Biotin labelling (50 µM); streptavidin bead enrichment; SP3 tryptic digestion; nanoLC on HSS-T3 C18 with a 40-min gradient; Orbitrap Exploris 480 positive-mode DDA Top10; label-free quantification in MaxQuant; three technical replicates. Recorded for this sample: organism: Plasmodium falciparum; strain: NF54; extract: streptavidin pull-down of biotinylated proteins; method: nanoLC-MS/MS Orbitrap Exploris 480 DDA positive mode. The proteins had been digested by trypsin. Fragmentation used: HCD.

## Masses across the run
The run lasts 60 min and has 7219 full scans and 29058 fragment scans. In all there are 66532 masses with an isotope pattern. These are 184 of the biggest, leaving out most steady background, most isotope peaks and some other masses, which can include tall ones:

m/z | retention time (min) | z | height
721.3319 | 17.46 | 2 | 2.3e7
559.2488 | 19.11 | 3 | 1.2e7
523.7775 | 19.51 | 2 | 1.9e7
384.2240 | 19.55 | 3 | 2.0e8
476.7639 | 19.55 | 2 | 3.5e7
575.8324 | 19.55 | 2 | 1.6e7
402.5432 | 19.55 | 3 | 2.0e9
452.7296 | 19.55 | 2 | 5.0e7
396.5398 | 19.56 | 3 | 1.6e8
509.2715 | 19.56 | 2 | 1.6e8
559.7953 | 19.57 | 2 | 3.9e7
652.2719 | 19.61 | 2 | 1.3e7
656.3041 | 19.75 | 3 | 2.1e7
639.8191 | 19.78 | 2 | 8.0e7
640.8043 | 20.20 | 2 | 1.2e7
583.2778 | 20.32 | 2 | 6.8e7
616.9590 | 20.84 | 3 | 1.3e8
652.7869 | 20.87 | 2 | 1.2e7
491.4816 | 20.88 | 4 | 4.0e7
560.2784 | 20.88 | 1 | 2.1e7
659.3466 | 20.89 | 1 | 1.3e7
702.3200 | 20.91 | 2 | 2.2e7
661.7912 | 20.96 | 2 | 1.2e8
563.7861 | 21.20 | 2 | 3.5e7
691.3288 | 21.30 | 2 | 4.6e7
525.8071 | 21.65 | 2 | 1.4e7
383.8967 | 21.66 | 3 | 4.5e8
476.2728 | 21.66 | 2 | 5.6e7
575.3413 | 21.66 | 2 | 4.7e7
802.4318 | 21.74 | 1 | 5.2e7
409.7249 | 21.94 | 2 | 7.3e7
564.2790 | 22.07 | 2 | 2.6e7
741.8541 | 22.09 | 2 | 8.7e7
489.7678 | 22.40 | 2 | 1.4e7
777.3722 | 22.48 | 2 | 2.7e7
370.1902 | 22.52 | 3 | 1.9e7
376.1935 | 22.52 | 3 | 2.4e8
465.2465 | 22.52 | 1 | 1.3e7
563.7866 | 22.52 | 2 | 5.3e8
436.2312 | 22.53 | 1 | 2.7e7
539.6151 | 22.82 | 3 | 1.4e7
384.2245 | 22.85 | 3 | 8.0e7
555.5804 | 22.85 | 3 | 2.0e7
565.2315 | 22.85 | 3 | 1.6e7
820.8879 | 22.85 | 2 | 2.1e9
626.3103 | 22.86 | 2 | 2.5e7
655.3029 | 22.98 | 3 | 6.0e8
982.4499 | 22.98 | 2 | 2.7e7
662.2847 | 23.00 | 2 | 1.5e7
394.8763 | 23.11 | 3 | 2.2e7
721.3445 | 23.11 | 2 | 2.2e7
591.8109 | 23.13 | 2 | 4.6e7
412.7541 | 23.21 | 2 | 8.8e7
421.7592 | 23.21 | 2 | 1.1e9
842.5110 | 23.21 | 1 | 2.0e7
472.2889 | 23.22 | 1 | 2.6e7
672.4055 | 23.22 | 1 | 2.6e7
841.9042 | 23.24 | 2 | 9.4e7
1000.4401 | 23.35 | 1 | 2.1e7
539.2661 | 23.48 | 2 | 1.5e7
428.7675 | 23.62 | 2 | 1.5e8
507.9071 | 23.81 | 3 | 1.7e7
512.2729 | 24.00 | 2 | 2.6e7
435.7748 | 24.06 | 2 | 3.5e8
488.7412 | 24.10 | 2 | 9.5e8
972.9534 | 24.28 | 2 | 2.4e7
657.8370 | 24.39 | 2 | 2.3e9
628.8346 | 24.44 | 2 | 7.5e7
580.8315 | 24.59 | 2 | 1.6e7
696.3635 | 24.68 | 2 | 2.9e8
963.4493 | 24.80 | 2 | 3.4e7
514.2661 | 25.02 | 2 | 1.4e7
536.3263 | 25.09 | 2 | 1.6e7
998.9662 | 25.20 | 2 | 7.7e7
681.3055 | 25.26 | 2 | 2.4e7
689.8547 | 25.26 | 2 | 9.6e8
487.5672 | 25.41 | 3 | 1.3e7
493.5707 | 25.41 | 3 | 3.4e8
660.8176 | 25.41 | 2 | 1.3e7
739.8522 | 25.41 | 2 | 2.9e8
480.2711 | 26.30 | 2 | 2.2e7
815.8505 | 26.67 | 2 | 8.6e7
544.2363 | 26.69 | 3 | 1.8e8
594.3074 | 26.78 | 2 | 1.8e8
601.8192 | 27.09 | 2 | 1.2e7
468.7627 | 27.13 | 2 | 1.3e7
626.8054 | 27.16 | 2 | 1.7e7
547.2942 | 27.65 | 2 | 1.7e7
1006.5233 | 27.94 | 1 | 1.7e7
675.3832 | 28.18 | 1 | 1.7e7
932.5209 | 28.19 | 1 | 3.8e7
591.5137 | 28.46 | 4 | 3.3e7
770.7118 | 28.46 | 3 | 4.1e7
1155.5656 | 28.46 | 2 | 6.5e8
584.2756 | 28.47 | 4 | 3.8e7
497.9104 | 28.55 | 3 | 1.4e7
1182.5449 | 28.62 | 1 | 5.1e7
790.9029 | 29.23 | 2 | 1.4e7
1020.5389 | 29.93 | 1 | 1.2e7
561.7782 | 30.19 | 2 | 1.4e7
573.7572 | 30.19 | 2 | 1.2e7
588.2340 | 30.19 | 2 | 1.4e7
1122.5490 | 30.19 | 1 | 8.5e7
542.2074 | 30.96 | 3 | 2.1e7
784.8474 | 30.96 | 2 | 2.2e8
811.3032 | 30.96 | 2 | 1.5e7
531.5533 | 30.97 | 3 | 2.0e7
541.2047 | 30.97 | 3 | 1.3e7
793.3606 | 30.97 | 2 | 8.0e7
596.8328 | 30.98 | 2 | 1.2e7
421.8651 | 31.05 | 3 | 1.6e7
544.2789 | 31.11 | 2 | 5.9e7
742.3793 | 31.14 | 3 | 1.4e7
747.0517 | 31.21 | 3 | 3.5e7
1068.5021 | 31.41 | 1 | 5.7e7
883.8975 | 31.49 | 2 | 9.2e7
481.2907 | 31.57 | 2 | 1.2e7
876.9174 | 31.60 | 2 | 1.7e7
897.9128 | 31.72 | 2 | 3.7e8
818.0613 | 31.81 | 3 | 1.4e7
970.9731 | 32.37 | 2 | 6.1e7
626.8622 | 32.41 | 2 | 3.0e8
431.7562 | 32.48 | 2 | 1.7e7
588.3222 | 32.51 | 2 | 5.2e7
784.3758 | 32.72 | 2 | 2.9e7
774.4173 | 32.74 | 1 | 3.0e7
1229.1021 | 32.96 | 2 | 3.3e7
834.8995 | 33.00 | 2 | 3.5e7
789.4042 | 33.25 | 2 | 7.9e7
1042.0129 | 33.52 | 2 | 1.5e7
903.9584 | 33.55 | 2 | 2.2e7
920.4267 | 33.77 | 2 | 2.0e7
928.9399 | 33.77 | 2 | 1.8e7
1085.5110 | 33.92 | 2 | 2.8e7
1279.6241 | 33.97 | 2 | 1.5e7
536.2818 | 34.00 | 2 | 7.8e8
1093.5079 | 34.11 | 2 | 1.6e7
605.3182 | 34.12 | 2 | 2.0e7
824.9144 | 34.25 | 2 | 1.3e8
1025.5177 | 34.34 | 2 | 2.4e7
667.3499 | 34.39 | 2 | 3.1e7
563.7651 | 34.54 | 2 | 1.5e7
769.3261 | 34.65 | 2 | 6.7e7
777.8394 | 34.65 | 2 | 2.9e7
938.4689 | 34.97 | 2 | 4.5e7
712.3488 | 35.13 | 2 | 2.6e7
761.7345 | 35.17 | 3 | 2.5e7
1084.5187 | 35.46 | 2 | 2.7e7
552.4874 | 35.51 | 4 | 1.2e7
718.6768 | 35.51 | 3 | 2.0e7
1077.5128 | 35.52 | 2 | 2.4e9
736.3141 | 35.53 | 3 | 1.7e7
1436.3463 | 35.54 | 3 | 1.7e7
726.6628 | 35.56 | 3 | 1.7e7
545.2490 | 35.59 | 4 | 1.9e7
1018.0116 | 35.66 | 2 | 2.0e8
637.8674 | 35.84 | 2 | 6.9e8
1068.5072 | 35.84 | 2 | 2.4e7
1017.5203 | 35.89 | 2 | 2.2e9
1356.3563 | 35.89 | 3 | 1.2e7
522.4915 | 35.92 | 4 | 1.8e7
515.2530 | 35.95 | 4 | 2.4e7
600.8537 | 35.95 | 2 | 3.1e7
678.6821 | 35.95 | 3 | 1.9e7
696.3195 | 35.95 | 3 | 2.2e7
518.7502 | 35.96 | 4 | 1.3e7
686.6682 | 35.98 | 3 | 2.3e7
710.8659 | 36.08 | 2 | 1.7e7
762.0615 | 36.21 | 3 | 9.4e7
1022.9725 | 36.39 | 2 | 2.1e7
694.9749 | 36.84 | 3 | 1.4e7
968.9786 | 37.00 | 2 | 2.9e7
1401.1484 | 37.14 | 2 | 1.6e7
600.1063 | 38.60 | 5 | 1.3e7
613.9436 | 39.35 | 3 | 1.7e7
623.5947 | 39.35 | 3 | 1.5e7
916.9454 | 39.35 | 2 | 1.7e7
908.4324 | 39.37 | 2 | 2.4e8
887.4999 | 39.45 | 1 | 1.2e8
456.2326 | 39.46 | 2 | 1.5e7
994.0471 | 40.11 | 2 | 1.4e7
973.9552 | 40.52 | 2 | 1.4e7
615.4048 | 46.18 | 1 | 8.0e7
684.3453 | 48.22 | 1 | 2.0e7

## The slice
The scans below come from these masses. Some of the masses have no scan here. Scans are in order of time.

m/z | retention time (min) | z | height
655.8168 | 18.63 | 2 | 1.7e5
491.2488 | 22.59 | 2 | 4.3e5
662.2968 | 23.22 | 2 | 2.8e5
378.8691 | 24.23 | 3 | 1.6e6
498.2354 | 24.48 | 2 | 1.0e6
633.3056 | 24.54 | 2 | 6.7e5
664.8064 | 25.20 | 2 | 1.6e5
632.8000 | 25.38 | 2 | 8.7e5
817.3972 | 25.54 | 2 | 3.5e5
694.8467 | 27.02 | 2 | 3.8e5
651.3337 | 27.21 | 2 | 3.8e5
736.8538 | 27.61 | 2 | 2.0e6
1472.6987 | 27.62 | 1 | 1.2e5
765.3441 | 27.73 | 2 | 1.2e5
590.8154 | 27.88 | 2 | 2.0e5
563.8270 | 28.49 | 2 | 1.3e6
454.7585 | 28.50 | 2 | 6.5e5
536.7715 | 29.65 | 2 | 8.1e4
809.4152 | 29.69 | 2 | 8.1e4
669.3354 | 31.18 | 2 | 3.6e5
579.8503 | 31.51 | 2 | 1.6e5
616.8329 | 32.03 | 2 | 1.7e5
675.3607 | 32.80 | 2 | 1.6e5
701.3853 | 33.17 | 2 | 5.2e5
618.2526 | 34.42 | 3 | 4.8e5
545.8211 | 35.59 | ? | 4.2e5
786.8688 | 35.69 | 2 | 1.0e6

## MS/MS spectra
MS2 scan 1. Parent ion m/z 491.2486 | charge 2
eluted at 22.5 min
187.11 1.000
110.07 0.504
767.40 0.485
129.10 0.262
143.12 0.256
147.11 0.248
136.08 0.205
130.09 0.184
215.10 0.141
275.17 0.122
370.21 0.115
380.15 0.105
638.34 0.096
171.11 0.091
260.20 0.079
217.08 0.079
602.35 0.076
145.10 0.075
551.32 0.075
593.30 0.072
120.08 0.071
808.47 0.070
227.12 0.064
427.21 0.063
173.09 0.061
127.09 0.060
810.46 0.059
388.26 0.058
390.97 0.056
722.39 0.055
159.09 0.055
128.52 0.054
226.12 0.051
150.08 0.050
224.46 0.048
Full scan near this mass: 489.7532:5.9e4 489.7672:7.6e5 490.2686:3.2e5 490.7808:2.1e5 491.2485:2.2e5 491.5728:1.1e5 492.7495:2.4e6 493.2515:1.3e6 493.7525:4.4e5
What each peak is: {"y1": 147.11, "y3": 275.17, "y4": 388.26, "y5": 551.32, "y7": 767.40, "b2": 215.10, "y1-H2O": 129.10, "y1-NH3": 130.09, "a2": 187.11, "int. IG-CO": 143.12, "int. IG": 171.11, "int. SE": 217.08, "int. SEY": 380.15, "immonium Y": 136.08}
Matches:
* DVSEYIGAK | confident

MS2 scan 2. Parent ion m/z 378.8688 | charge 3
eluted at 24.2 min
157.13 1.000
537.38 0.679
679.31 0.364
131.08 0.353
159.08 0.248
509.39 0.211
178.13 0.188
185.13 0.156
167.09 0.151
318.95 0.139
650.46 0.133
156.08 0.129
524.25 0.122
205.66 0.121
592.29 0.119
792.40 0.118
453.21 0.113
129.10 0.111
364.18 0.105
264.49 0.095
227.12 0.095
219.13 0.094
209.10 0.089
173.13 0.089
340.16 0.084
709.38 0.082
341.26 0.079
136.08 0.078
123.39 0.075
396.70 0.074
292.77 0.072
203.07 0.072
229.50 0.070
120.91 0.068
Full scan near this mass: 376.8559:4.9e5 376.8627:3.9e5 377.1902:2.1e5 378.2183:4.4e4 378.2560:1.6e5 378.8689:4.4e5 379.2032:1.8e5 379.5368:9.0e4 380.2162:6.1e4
What each peak is: -
Matches: unassigned

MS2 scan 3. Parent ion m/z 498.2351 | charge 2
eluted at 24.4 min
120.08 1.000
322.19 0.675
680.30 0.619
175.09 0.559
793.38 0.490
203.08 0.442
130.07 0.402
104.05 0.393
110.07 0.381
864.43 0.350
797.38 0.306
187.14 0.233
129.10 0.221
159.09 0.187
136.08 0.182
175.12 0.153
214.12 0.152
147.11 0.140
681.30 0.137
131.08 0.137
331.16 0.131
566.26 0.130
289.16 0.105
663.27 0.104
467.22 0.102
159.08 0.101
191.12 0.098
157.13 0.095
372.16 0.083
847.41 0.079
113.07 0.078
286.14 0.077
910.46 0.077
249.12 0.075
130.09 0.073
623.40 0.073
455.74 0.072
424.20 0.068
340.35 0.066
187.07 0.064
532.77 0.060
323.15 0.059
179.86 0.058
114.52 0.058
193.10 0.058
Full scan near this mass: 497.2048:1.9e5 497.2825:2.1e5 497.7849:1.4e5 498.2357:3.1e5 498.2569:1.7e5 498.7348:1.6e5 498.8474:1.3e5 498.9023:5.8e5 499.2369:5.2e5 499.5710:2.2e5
What each peak is: {"y1": 175.12, "y2": 322.19, "y4": 566.26, "y5": 680.30, "y6": 793.38, "y7": 864.43, "b2": 203.08, "y5-NH3": 663.27, "y7-NH3 2+": 424.20, "a2": 175.09, "immonium M": 104.05, "immonium F": 120.08}
Matches:
* MALNEDFR | confident

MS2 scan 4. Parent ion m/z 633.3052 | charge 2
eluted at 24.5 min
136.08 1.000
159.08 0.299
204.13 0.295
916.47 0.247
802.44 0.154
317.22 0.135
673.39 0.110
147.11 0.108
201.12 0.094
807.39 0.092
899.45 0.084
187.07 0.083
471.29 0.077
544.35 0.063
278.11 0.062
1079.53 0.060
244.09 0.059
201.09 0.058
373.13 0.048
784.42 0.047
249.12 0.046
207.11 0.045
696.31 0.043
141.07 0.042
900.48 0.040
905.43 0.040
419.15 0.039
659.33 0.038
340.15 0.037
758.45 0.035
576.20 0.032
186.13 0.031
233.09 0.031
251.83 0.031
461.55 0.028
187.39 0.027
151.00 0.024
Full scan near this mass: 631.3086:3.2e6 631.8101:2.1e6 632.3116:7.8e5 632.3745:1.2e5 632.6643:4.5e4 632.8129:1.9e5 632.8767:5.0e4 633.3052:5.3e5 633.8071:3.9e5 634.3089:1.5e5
What each peak is: {"y1": 147.11, "y2": 204.13, "y3": 317.22, "y5": 544.35, "y6": 673.39, "y7": 802.44, "y8": 916.47, "y9": 1079.53, "b2": 187.07, "y2-H2O": 186.13, "y7-H2O": 784.42, "y8-NH3": 899.45, "b5-NH3": 576.20, "a2": 159.08, "int. NE": 244.09, "int. YN": 278.11, "int. NEE": 373.13, "immonium Y": 136.08}
Matches:
* DAYNEENLLGK | confident

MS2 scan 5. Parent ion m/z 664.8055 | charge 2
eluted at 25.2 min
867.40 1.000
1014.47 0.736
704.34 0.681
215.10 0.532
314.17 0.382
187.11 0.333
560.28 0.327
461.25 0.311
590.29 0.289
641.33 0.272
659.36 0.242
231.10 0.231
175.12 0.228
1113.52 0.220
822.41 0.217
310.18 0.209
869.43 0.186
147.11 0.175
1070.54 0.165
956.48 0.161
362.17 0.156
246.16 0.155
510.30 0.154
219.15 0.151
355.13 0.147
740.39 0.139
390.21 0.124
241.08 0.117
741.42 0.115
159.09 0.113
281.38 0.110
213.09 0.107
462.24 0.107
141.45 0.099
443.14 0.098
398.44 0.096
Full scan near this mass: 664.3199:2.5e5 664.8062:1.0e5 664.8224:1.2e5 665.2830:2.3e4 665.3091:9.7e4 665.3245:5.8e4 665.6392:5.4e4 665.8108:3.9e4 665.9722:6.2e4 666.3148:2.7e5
What each peak is: {"y1": 147.11, "y2": 310.18, "y4": 510.30, "y5": 641.33, "y6": 740.39, "y7": 869.43, "y8": 956.48, "b2-H2O": 241.08, "b3-H2O": 355.13, "b4-NH3": 443.14, "a2": 231.10}
Matches:
* EENSEVMSLYK | confident
Likely co-fragmented peptide: VDVFYNEATGGR [z=2] - y1 175.12, b2 215.10, b3 314.17, y4 390.21, y5 461.25, y6 590.29, y7 704.34, y8 867.40, y9 1014.47

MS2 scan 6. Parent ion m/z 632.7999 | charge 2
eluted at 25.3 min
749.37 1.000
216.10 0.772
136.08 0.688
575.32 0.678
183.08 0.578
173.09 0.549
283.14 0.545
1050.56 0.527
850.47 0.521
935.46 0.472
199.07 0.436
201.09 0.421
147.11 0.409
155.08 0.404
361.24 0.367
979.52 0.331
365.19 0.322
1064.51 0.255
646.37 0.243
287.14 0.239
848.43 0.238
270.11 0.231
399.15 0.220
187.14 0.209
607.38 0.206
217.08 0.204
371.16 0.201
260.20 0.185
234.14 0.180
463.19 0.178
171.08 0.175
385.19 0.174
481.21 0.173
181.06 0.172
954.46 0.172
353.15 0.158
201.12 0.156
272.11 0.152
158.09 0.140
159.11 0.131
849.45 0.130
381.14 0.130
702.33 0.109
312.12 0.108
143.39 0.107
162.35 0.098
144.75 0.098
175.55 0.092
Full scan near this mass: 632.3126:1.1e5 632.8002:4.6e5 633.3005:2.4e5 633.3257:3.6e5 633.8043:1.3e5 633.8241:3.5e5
What each peak is: {"y1": 147.11, "y2": 234.14, "y3": 365.19, "y5": 575.32, "y6": 646.37, "y7": 749.37, "y8": 848.43, "y9": 935.46, "y10": 1064.51, "b2": 201.09, "b2-H2O": 183.08, "b3-H2O": 312.12, "b4-H2O": 399.15, "a2": 173.09, "int. CAP": 272.11, "int. CAPI": 385.19}
Matches:
* EAESVCAPIMSK | confident

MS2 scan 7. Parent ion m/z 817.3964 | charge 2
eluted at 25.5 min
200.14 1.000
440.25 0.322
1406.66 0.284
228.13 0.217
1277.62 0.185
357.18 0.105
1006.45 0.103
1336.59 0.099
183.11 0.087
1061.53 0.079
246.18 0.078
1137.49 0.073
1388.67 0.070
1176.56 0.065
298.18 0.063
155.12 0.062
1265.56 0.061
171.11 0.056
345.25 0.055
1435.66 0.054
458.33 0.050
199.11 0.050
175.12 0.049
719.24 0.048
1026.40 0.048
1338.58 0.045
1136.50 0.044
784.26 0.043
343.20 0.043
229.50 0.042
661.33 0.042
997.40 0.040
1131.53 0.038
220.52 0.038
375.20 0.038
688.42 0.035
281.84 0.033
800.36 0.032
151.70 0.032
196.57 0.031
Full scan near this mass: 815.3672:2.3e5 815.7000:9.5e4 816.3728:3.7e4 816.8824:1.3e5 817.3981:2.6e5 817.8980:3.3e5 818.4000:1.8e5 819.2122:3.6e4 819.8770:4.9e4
What each peak is: {"y2": 246.18, "y3": 345.25, "y4": 458.33, "y6": 688.42, "y9": 1061.53, "y10": 1176.56, "y11": 1277.62, "y12": 1406.66, "b2": 228.13, "b3": 357.18, "a2": 200.14}
Matches:
* NIETDDEEETLVVK | confident

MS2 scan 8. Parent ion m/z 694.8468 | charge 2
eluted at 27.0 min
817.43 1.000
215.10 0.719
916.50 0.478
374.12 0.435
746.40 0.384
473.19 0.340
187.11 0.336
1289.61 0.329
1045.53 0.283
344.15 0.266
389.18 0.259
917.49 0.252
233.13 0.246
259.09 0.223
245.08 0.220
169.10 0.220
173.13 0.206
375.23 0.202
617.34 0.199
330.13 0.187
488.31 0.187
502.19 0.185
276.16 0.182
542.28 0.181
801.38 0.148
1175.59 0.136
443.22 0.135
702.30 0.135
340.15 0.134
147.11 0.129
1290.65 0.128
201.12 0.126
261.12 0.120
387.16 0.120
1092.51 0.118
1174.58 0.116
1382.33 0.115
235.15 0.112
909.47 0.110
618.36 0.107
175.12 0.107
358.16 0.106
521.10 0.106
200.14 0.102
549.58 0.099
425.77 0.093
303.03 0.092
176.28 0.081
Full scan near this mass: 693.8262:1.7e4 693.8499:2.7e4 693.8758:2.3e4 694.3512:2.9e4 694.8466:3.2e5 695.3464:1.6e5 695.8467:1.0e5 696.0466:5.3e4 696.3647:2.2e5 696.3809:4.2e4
What each peak is: {"y1": 147.11, "y2": 276.16, "y3": 375.23, "y4": 488.31, "y5": 617.34, "y6": 746.40, "y7": 817.43, "y8": 916.50, "y9": 1045.53, "y10": 1174.58, "y11": 1289.61, "b2": 215.10, "b3": 344.15, "b4": 473.19, "a2": 187.11, "int. DE": 245.08, "int. EE": 259.09, "int. AEE": 330.13, "int. EEV-H2O": 340.15, "int. EEV": 358.16, "int. DEE": 374.12, "int. AEEL": 443.22, "y10 13C": 1175.59}
Matches:
* VDEEVAEELVEK | confident

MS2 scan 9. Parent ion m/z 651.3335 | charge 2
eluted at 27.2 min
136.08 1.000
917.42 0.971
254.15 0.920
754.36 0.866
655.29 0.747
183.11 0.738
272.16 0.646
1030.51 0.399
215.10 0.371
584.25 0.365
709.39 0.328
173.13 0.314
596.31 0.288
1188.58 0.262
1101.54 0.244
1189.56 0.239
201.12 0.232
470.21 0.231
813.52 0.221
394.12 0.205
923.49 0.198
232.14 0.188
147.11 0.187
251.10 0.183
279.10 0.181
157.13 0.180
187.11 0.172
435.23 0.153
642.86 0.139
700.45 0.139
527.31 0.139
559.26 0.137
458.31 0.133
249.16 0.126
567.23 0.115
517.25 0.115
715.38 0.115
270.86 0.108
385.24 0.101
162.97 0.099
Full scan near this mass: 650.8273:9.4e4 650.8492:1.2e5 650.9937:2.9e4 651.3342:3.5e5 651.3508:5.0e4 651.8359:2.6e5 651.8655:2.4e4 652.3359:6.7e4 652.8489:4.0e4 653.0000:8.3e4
What each peak is: {"y1": 147.11, "y3": 470.21, "y4": 584.25, "y5": 655.29, "y6": 754.36, "y7": 917.42, "y8": 1030.51, "y9": 1101.54, "y10": 1188.58, "b2": 201.12, "b3": 272.16, "b4": 385.24, "y4-NH3": 567.23, "b2-H2O": 183.11, "b3-H2O": 254.15, "a2": 173.13, "immonium Y": 136.08}
Matches:
* ISALYVANC[+57.0215]YK | confident

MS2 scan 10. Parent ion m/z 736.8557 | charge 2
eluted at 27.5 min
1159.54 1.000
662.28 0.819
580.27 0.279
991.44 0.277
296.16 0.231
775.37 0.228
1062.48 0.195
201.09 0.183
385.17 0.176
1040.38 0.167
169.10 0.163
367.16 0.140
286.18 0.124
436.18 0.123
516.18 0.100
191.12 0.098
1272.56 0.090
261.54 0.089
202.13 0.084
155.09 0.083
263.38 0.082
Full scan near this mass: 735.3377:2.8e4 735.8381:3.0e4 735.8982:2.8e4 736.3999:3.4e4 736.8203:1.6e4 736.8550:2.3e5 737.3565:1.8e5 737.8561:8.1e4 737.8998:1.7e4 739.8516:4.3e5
What each peak is: {"y3": 436.18, "y5": 662.28, "y6": 775.37, "y8": 991.44, "y9": 1062.48, "y10": 1159.54, "y10 2+": 580.27, "b2": 201.09, "b3-H2O": 296.16, "a3": 286.18, "int. PA": 169.10, "int. PASE": 385.17, "int. PEC[+57.0215]E": 516.18}
Matches:
* [+42.0106]-ASIPASELPEC[+57.0215]EK | confident

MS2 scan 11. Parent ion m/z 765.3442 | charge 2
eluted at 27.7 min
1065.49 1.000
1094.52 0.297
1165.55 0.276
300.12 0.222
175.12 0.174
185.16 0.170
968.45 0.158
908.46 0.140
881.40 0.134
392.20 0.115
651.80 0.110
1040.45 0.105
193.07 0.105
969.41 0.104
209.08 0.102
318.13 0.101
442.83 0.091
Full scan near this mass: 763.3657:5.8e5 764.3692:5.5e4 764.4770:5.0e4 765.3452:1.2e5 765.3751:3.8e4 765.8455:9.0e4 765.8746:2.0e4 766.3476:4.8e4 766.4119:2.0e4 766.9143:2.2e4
What each peak is: {"y1": 175.12, "y7": 881.40, "y8": 968.45, "y9": 1065.49, "b3": 318.13, "b3-H2O": 300.12}
Matches:
* ESTFPSEDDVTFR | fairly confident

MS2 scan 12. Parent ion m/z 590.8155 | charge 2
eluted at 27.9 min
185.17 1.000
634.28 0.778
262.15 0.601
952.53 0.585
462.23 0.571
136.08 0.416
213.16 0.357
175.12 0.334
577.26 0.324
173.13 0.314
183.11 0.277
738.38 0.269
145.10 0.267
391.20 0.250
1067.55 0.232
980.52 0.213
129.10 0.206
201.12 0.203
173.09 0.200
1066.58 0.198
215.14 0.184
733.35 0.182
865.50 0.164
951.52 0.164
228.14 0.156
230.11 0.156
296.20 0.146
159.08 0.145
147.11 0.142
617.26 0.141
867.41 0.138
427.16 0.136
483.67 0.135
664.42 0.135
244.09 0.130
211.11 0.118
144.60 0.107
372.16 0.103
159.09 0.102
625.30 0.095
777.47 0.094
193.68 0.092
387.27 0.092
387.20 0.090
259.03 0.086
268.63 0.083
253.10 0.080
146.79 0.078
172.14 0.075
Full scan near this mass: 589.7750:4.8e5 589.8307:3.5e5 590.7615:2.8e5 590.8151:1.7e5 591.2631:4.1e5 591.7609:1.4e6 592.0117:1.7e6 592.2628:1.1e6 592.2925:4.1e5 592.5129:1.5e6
What each peak is: {"y1": 147.11, "y5": 625.30, "y6": 738.38, "y8": 980.52, "y9": 1067.55, "b2": 201.12, "y1-H2O": 129.10, "b2-H2O": 183.11, "b3-H2O": 296.20, "a2": 173.13, "immonium Y": 136.08}
Matches:
* ISLELNYSNK | fairly confident

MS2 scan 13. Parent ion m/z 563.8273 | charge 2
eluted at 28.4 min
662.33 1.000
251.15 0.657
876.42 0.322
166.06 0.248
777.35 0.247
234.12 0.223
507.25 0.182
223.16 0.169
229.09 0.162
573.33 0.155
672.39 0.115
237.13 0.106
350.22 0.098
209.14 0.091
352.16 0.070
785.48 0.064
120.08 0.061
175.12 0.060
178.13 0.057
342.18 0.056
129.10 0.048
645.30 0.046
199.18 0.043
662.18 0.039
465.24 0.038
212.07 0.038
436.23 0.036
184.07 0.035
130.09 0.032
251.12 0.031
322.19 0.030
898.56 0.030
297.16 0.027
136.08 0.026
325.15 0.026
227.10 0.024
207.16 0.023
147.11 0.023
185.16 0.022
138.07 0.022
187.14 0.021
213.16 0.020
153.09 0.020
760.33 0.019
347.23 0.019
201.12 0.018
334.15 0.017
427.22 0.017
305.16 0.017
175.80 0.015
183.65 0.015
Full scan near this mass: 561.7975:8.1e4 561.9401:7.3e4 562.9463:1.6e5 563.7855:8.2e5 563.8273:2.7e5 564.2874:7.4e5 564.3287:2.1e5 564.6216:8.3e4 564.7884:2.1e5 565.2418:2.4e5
What each peak is: {"y1": 147.11, "y3": 347.23, "y5": 573.33, "y6": 672.39, "y7": 785.48, "y8": 898.56, "b2": 229.09, "b3": 342.18, "y1-H2O": 129.10, "y1-NH3": 130.09, "b2-NH3": 212.07, "b3-NH3": 325.15}
Matches:
* NNLIVPESLK | fairly confident
Likely co-fragmented peptide: LHVDPENFR [z=2] - y1 175.12, b2 251.15, y2 322.19, b3 350.22, y3 436.23, b4 465.24, y5 662.33, y6 777.35, y7 876.42

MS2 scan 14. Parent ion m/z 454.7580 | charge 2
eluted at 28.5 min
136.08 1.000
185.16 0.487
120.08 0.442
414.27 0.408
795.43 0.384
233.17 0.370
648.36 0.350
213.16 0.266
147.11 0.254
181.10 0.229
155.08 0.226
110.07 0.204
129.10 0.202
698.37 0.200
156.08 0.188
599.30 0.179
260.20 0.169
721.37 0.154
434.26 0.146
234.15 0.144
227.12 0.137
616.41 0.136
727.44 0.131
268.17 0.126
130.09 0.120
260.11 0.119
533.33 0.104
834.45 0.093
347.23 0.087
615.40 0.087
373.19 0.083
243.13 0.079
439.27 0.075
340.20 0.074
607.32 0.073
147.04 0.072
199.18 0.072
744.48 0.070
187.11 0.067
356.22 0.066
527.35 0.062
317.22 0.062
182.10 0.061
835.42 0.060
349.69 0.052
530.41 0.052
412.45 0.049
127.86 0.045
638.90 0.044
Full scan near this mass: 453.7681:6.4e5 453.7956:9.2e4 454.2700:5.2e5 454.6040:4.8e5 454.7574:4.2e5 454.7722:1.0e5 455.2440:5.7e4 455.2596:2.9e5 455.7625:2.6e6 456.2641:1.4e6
What each peak is: {"y1": 147.11, "y2": 234.15, "y3": 347.23, "y4": 434.26, "y5": 533.33, "y6": 648.36, "y7": 795.43, "y1-H2O": 129.10, "y1-NH3": 130.09, "a2": 233.17, "immonium F": 120.08}
Matches:
* IFDVSLSK | confident

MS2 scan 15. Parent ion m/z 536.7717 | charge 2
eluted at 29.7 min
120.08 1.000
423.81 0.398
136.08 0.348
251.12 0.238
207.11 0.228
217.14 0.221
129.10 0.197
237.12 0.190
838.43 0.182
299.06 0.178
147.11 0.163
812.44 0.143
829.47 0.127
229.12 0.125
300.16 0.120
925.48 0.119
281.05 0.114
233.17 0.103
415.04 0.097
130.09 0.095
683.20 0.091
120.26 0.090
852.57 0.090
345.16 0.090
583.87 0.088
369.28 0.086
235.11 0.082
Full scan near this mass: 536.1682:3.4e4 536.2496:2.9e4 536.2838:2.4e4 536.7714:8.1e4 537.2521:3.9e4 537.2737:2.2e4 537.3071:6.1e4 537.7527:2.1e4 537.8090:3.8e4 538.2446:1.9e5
What each peak is: -
Matches: no confident match

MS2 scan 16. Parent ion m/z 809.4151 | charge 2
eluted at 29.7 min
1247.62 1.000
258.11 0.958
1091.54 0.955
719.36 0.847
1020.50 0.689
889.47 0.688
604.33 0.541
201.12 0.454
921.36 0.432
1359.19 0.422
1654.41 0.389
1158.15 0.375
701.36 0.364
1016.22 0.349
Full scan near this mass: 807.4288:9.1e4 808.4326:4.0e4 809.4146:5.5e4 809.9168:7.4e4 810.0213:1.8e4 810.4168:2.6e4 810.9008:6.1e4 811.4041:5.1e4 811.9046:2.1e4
What each peak is: {"y6": 604.33, "y7": 719.36, "y9": 889.47, "y10": 1020.50, "y11": 1091.54, "y13": 1247.62, "b3": 258.11, "y2-NH3": 201.12}
Matches:
* AADIGVAMGIN[+0.9840]GTEVAK | fairly confident

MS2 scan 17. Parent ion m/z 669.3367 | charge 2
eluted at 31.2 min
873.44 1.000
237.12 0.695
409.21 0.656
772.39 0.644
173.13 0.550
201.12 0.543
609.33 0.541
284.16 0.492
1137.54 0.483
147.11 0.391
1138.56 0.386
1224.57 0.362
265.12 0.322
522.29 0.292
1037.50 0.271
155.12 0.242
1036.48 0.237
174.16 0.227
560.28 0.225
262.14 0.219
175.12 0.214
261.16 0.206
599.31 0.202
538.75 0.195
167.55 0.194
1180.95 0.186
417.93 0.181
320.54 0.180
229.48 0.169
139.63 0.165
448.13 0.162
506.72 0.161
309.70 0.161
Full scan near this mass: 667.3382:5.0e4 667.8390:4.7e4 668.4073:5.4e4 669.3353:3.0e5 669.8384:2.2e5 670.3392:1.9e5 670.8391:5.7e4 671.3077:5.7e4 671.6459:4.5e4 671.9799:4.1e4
What each peak is: {"y1": 147.11, "y2": 262.14, "y3": 409.21, "y4": 522.29, "y5": 609.33, "y6": 772.39, "y7": 873.44, "y8": 1036.48, "y9": 1137.54, "y10": 1224.57, "b2": 201.12, "y9-H2O 2+": 560.28, "b3-H2O": 284.16, "a2": 173.13, "int. TY-CO": 237.12, "int. IF": 261.16, "int. TY": 265.12}
Matches:
* LSTYTYSIFDK | confident

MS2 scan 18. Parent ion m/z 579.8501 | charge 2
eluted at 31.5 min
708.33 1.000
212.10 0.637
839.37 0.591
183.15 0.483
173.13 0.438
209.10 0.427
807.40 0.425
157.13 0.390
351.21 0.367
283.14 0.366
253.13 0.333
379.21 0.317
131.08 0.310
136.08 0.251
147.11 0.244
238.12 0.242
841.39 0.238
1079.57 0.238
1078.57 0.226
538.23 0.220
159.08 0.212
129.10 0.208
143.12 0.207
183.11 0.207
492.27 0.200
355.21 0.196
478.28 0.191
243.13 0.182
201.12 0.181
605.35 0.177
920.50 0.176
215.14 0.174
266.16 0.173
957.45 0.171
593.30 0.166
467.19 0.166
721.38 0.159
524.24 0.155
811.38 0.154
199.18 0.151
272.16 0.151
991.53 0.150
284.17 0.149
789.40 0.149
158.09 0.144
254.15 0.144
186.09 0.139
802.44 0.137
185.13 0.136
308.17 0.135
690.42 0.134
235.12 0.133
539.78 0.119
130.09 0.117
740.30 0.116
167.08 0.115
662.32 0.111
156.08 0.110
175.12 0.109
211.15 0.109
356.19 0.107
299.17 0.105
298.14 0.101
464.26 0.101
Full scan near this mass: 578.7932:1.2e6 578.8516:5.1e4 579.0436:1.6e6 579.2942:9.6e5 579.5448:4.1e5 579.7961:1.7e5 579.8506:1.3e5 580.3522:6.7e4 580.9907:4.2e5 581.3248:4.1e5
What each peak is: -
Matches: no reliable match

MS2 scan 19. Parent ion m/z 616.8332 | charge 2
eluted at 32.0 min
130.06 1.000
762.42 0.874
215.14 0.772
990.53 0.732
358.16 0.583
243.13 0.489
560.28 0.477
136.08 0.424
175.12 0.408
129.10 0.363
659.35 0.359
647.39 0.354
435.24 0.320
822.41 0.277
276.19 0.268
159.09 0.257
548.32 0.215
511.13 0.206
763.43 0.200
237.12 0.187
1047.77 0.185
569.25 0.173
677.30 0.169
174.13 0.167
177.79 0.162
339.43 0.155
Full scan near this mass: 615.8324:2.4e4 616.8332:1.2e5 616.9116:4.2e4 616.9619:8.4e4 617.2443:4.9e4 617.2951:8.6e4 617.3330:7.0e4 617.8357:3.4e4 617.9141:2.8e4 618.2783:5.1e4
What each peak is: {"y1": 175.12, "y3": 435.24, "y4": 548.32, "y5": 647.39, "y6": 762.42, "y8": 990.53, "b2": 243.13, "b3": 358.16, "a2": 215.14, "immonium Y": 136.08}
Matches:
* LEDIDVLPYR | confident

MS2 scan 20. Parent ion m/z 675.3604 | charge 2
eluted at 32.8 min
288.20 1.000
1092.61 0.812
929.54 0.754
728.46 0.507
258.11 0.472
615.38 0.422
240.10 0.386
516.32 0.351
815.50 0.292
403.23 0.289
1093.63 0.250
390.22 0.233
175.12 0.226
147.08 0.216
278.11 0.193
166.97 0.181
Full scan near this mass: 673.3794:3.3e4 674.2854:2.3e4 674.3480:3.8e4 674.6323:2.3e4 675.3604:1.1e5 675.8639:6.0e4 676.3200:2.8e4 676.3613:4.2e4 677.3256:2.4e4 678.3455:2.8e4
What each peak is: {"y1": 175.12, "y2": 288.20, "y3": 403.23, "y4": 516.32, "y5": 615.38, "y7": 815.50, "y8": 929.54, "y9": 1092.61, "b2": 258.11, "b2-H2O": 240.10}
Matches:
* EQYNSLVLDLR | confident

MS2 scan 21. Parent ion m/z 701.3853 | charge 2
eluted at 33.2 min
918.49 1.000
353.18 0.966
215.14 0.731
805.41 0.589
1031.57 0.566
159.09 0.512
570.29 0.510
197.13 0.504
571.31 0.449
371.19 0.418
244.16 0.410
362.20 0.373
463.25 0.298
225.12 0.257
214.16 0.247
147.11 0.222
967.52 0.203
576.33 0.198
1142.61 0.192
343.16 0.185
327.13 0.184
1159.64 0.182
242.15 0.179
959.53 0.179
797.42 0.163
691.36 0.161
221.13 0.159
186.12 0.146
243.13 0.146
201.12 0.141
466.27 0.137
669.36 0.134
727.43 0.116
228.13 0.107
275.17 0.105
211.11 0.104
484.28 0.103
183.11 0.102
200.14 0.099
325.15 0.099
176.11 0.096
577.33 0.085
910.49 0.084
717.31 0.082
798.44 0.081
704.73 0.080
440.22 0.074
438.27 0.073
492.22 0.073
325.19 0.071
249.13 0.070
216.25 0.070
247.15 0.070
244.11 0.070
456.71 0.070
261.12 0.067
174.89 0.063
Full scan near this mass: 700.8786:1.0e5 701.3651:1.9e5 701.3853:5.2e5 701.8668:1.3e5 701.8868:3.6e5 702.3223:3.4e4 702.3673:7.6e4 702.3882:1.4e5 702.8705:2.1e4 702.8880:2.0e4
What each peak is: {"y1": 147.11, "y2": 275.17, "y3": 362.20, "y4": 463.25, "y5": 576.33, "y6": 691.36, "y7": 805.41, "y8": 918.49, "y9": 1031.57, "y10": 1159.64, "b2": 243.13, "b3": 371.19, "b4": 484.28, "y10-NH3": 1142.61, "y10-H2O 2+": 571.31, "b2-H2O": 225.12, "b3-H2O": 353.18, "b4-H2O": 466.27, "a2": 215.14, "int. LN-CO": 200.14, "int. IQ-CO": 214.16, "int. LN": 228.13, "int. IQ": 242.15, "int. LND": 343.16}
Matches:
* EIQILNDLTSQK | confident

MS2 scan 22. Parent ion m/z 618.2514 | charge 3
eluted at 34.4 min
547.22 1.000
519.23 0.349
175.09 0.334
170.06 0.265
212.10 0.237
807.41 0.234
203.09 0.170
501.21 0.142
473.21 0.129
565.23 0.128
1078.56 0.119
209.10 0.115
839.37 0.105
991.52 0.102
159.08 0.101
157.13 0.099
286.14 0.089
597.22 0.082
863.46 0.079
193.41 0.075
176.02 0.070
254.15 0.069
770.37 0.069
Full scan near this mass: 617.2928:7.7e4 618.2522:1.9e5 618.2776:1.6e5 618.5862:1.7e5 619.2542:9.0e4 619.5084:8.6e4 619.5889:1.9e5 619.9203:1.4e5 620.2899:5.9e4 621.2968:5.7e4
What each peak is: -
Matches: not identified

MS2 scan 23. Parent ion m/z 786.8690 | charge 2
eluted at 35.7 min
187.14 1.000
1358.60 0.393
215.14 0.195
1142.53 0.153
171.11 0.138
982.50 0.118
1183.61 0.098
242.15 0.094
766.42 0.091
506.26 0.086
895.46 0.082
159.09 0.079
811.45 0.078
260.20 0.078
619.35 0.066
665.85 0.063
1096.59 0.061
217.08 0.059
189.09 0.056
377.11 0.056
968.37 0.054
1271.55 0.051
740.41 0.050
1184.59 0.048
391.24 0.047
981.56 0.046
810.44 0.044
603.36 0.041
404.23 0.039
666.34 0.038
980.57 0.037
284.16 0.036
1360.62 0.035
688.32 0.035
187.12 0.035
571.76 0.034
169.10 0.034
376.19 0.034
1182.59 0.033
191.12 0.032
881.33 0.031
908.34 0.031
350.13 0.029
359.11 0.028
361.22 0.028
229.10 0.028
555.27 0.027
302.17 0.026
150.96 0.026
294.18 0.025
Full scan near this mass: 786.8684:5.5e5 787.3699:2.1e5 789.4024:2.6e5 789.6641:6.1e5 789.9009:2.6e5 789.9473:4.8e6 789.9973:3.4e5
What each peak is: {"y2": 260.20, "y3": 391.24, "y4": 506.26, "y5": 619.35, "y6": 766.42, "y7": 895.46, "y8": 982.50, "y9": 1142.53, "y9 2+": 571.76, "y11": 1358.60, "b2": 215.14, "b3": 302.17, "b3-H2O": 284.16, "a2": 187.14, "int. SE-CO": 189.09, "int. SE": 217.08, "int. SEC[+57.0215]-H2O": 359.11, "int. FID": 376.19, "int. SEC[+57.0215]": 377.11}
Matches:
* TISEC[+57.0215]SEFIDMLK | confident

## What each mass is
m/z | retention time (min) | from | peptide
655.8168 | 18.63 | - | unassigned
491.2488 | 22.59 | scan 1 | DVSEYIGAK
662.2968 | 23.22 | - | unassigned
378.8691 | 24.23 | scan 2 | unassigned
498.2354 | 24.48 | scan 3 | MALNEDFR
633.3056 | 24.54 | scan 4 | DAYNEENLLGK
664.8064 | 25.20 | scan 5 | EENSEVMSLYK
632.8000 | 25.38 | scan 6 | EAESVCAPIMSK
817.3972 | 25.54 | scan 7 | NIETDDEEETLVVK
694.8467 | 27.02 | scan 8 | VDEEVAEELVEK
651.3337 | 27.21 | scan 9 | ISALYVANC[+57.0215]YK
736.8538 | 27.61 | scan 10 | [+42.0106]-ASIPASELPEC[+57.0215]EK
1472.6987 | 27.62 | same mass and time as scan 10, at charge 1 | [+42.0106]-ASIPASELPEC[+57.0215]EK
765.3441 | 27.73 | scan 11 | ESTFPSEDDVTFR
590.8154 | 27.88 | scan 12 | ISLELNYSNK
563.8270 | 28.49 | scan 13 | NNLIVPESLK
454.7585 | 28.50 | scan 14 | IFDVSLSK
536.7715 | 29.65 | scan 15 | unassigned
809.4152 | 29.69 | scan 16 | AADIGVAMGIN[+0.9840]GTEVAK
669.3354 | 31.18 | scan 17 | LSTYTYSIFDK
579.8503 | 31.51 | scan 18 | unassigned
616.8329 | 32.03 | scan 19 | LEDIDVLPYR
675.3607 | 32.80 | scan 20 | EQYNSLVLDLR
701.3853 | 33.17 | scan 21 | EIQILNDLTSQK
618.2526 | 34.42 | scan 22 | unassigned
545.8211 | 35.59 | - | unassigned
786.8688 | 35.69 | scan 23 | TISEC[+57.0215]SEFIDMLK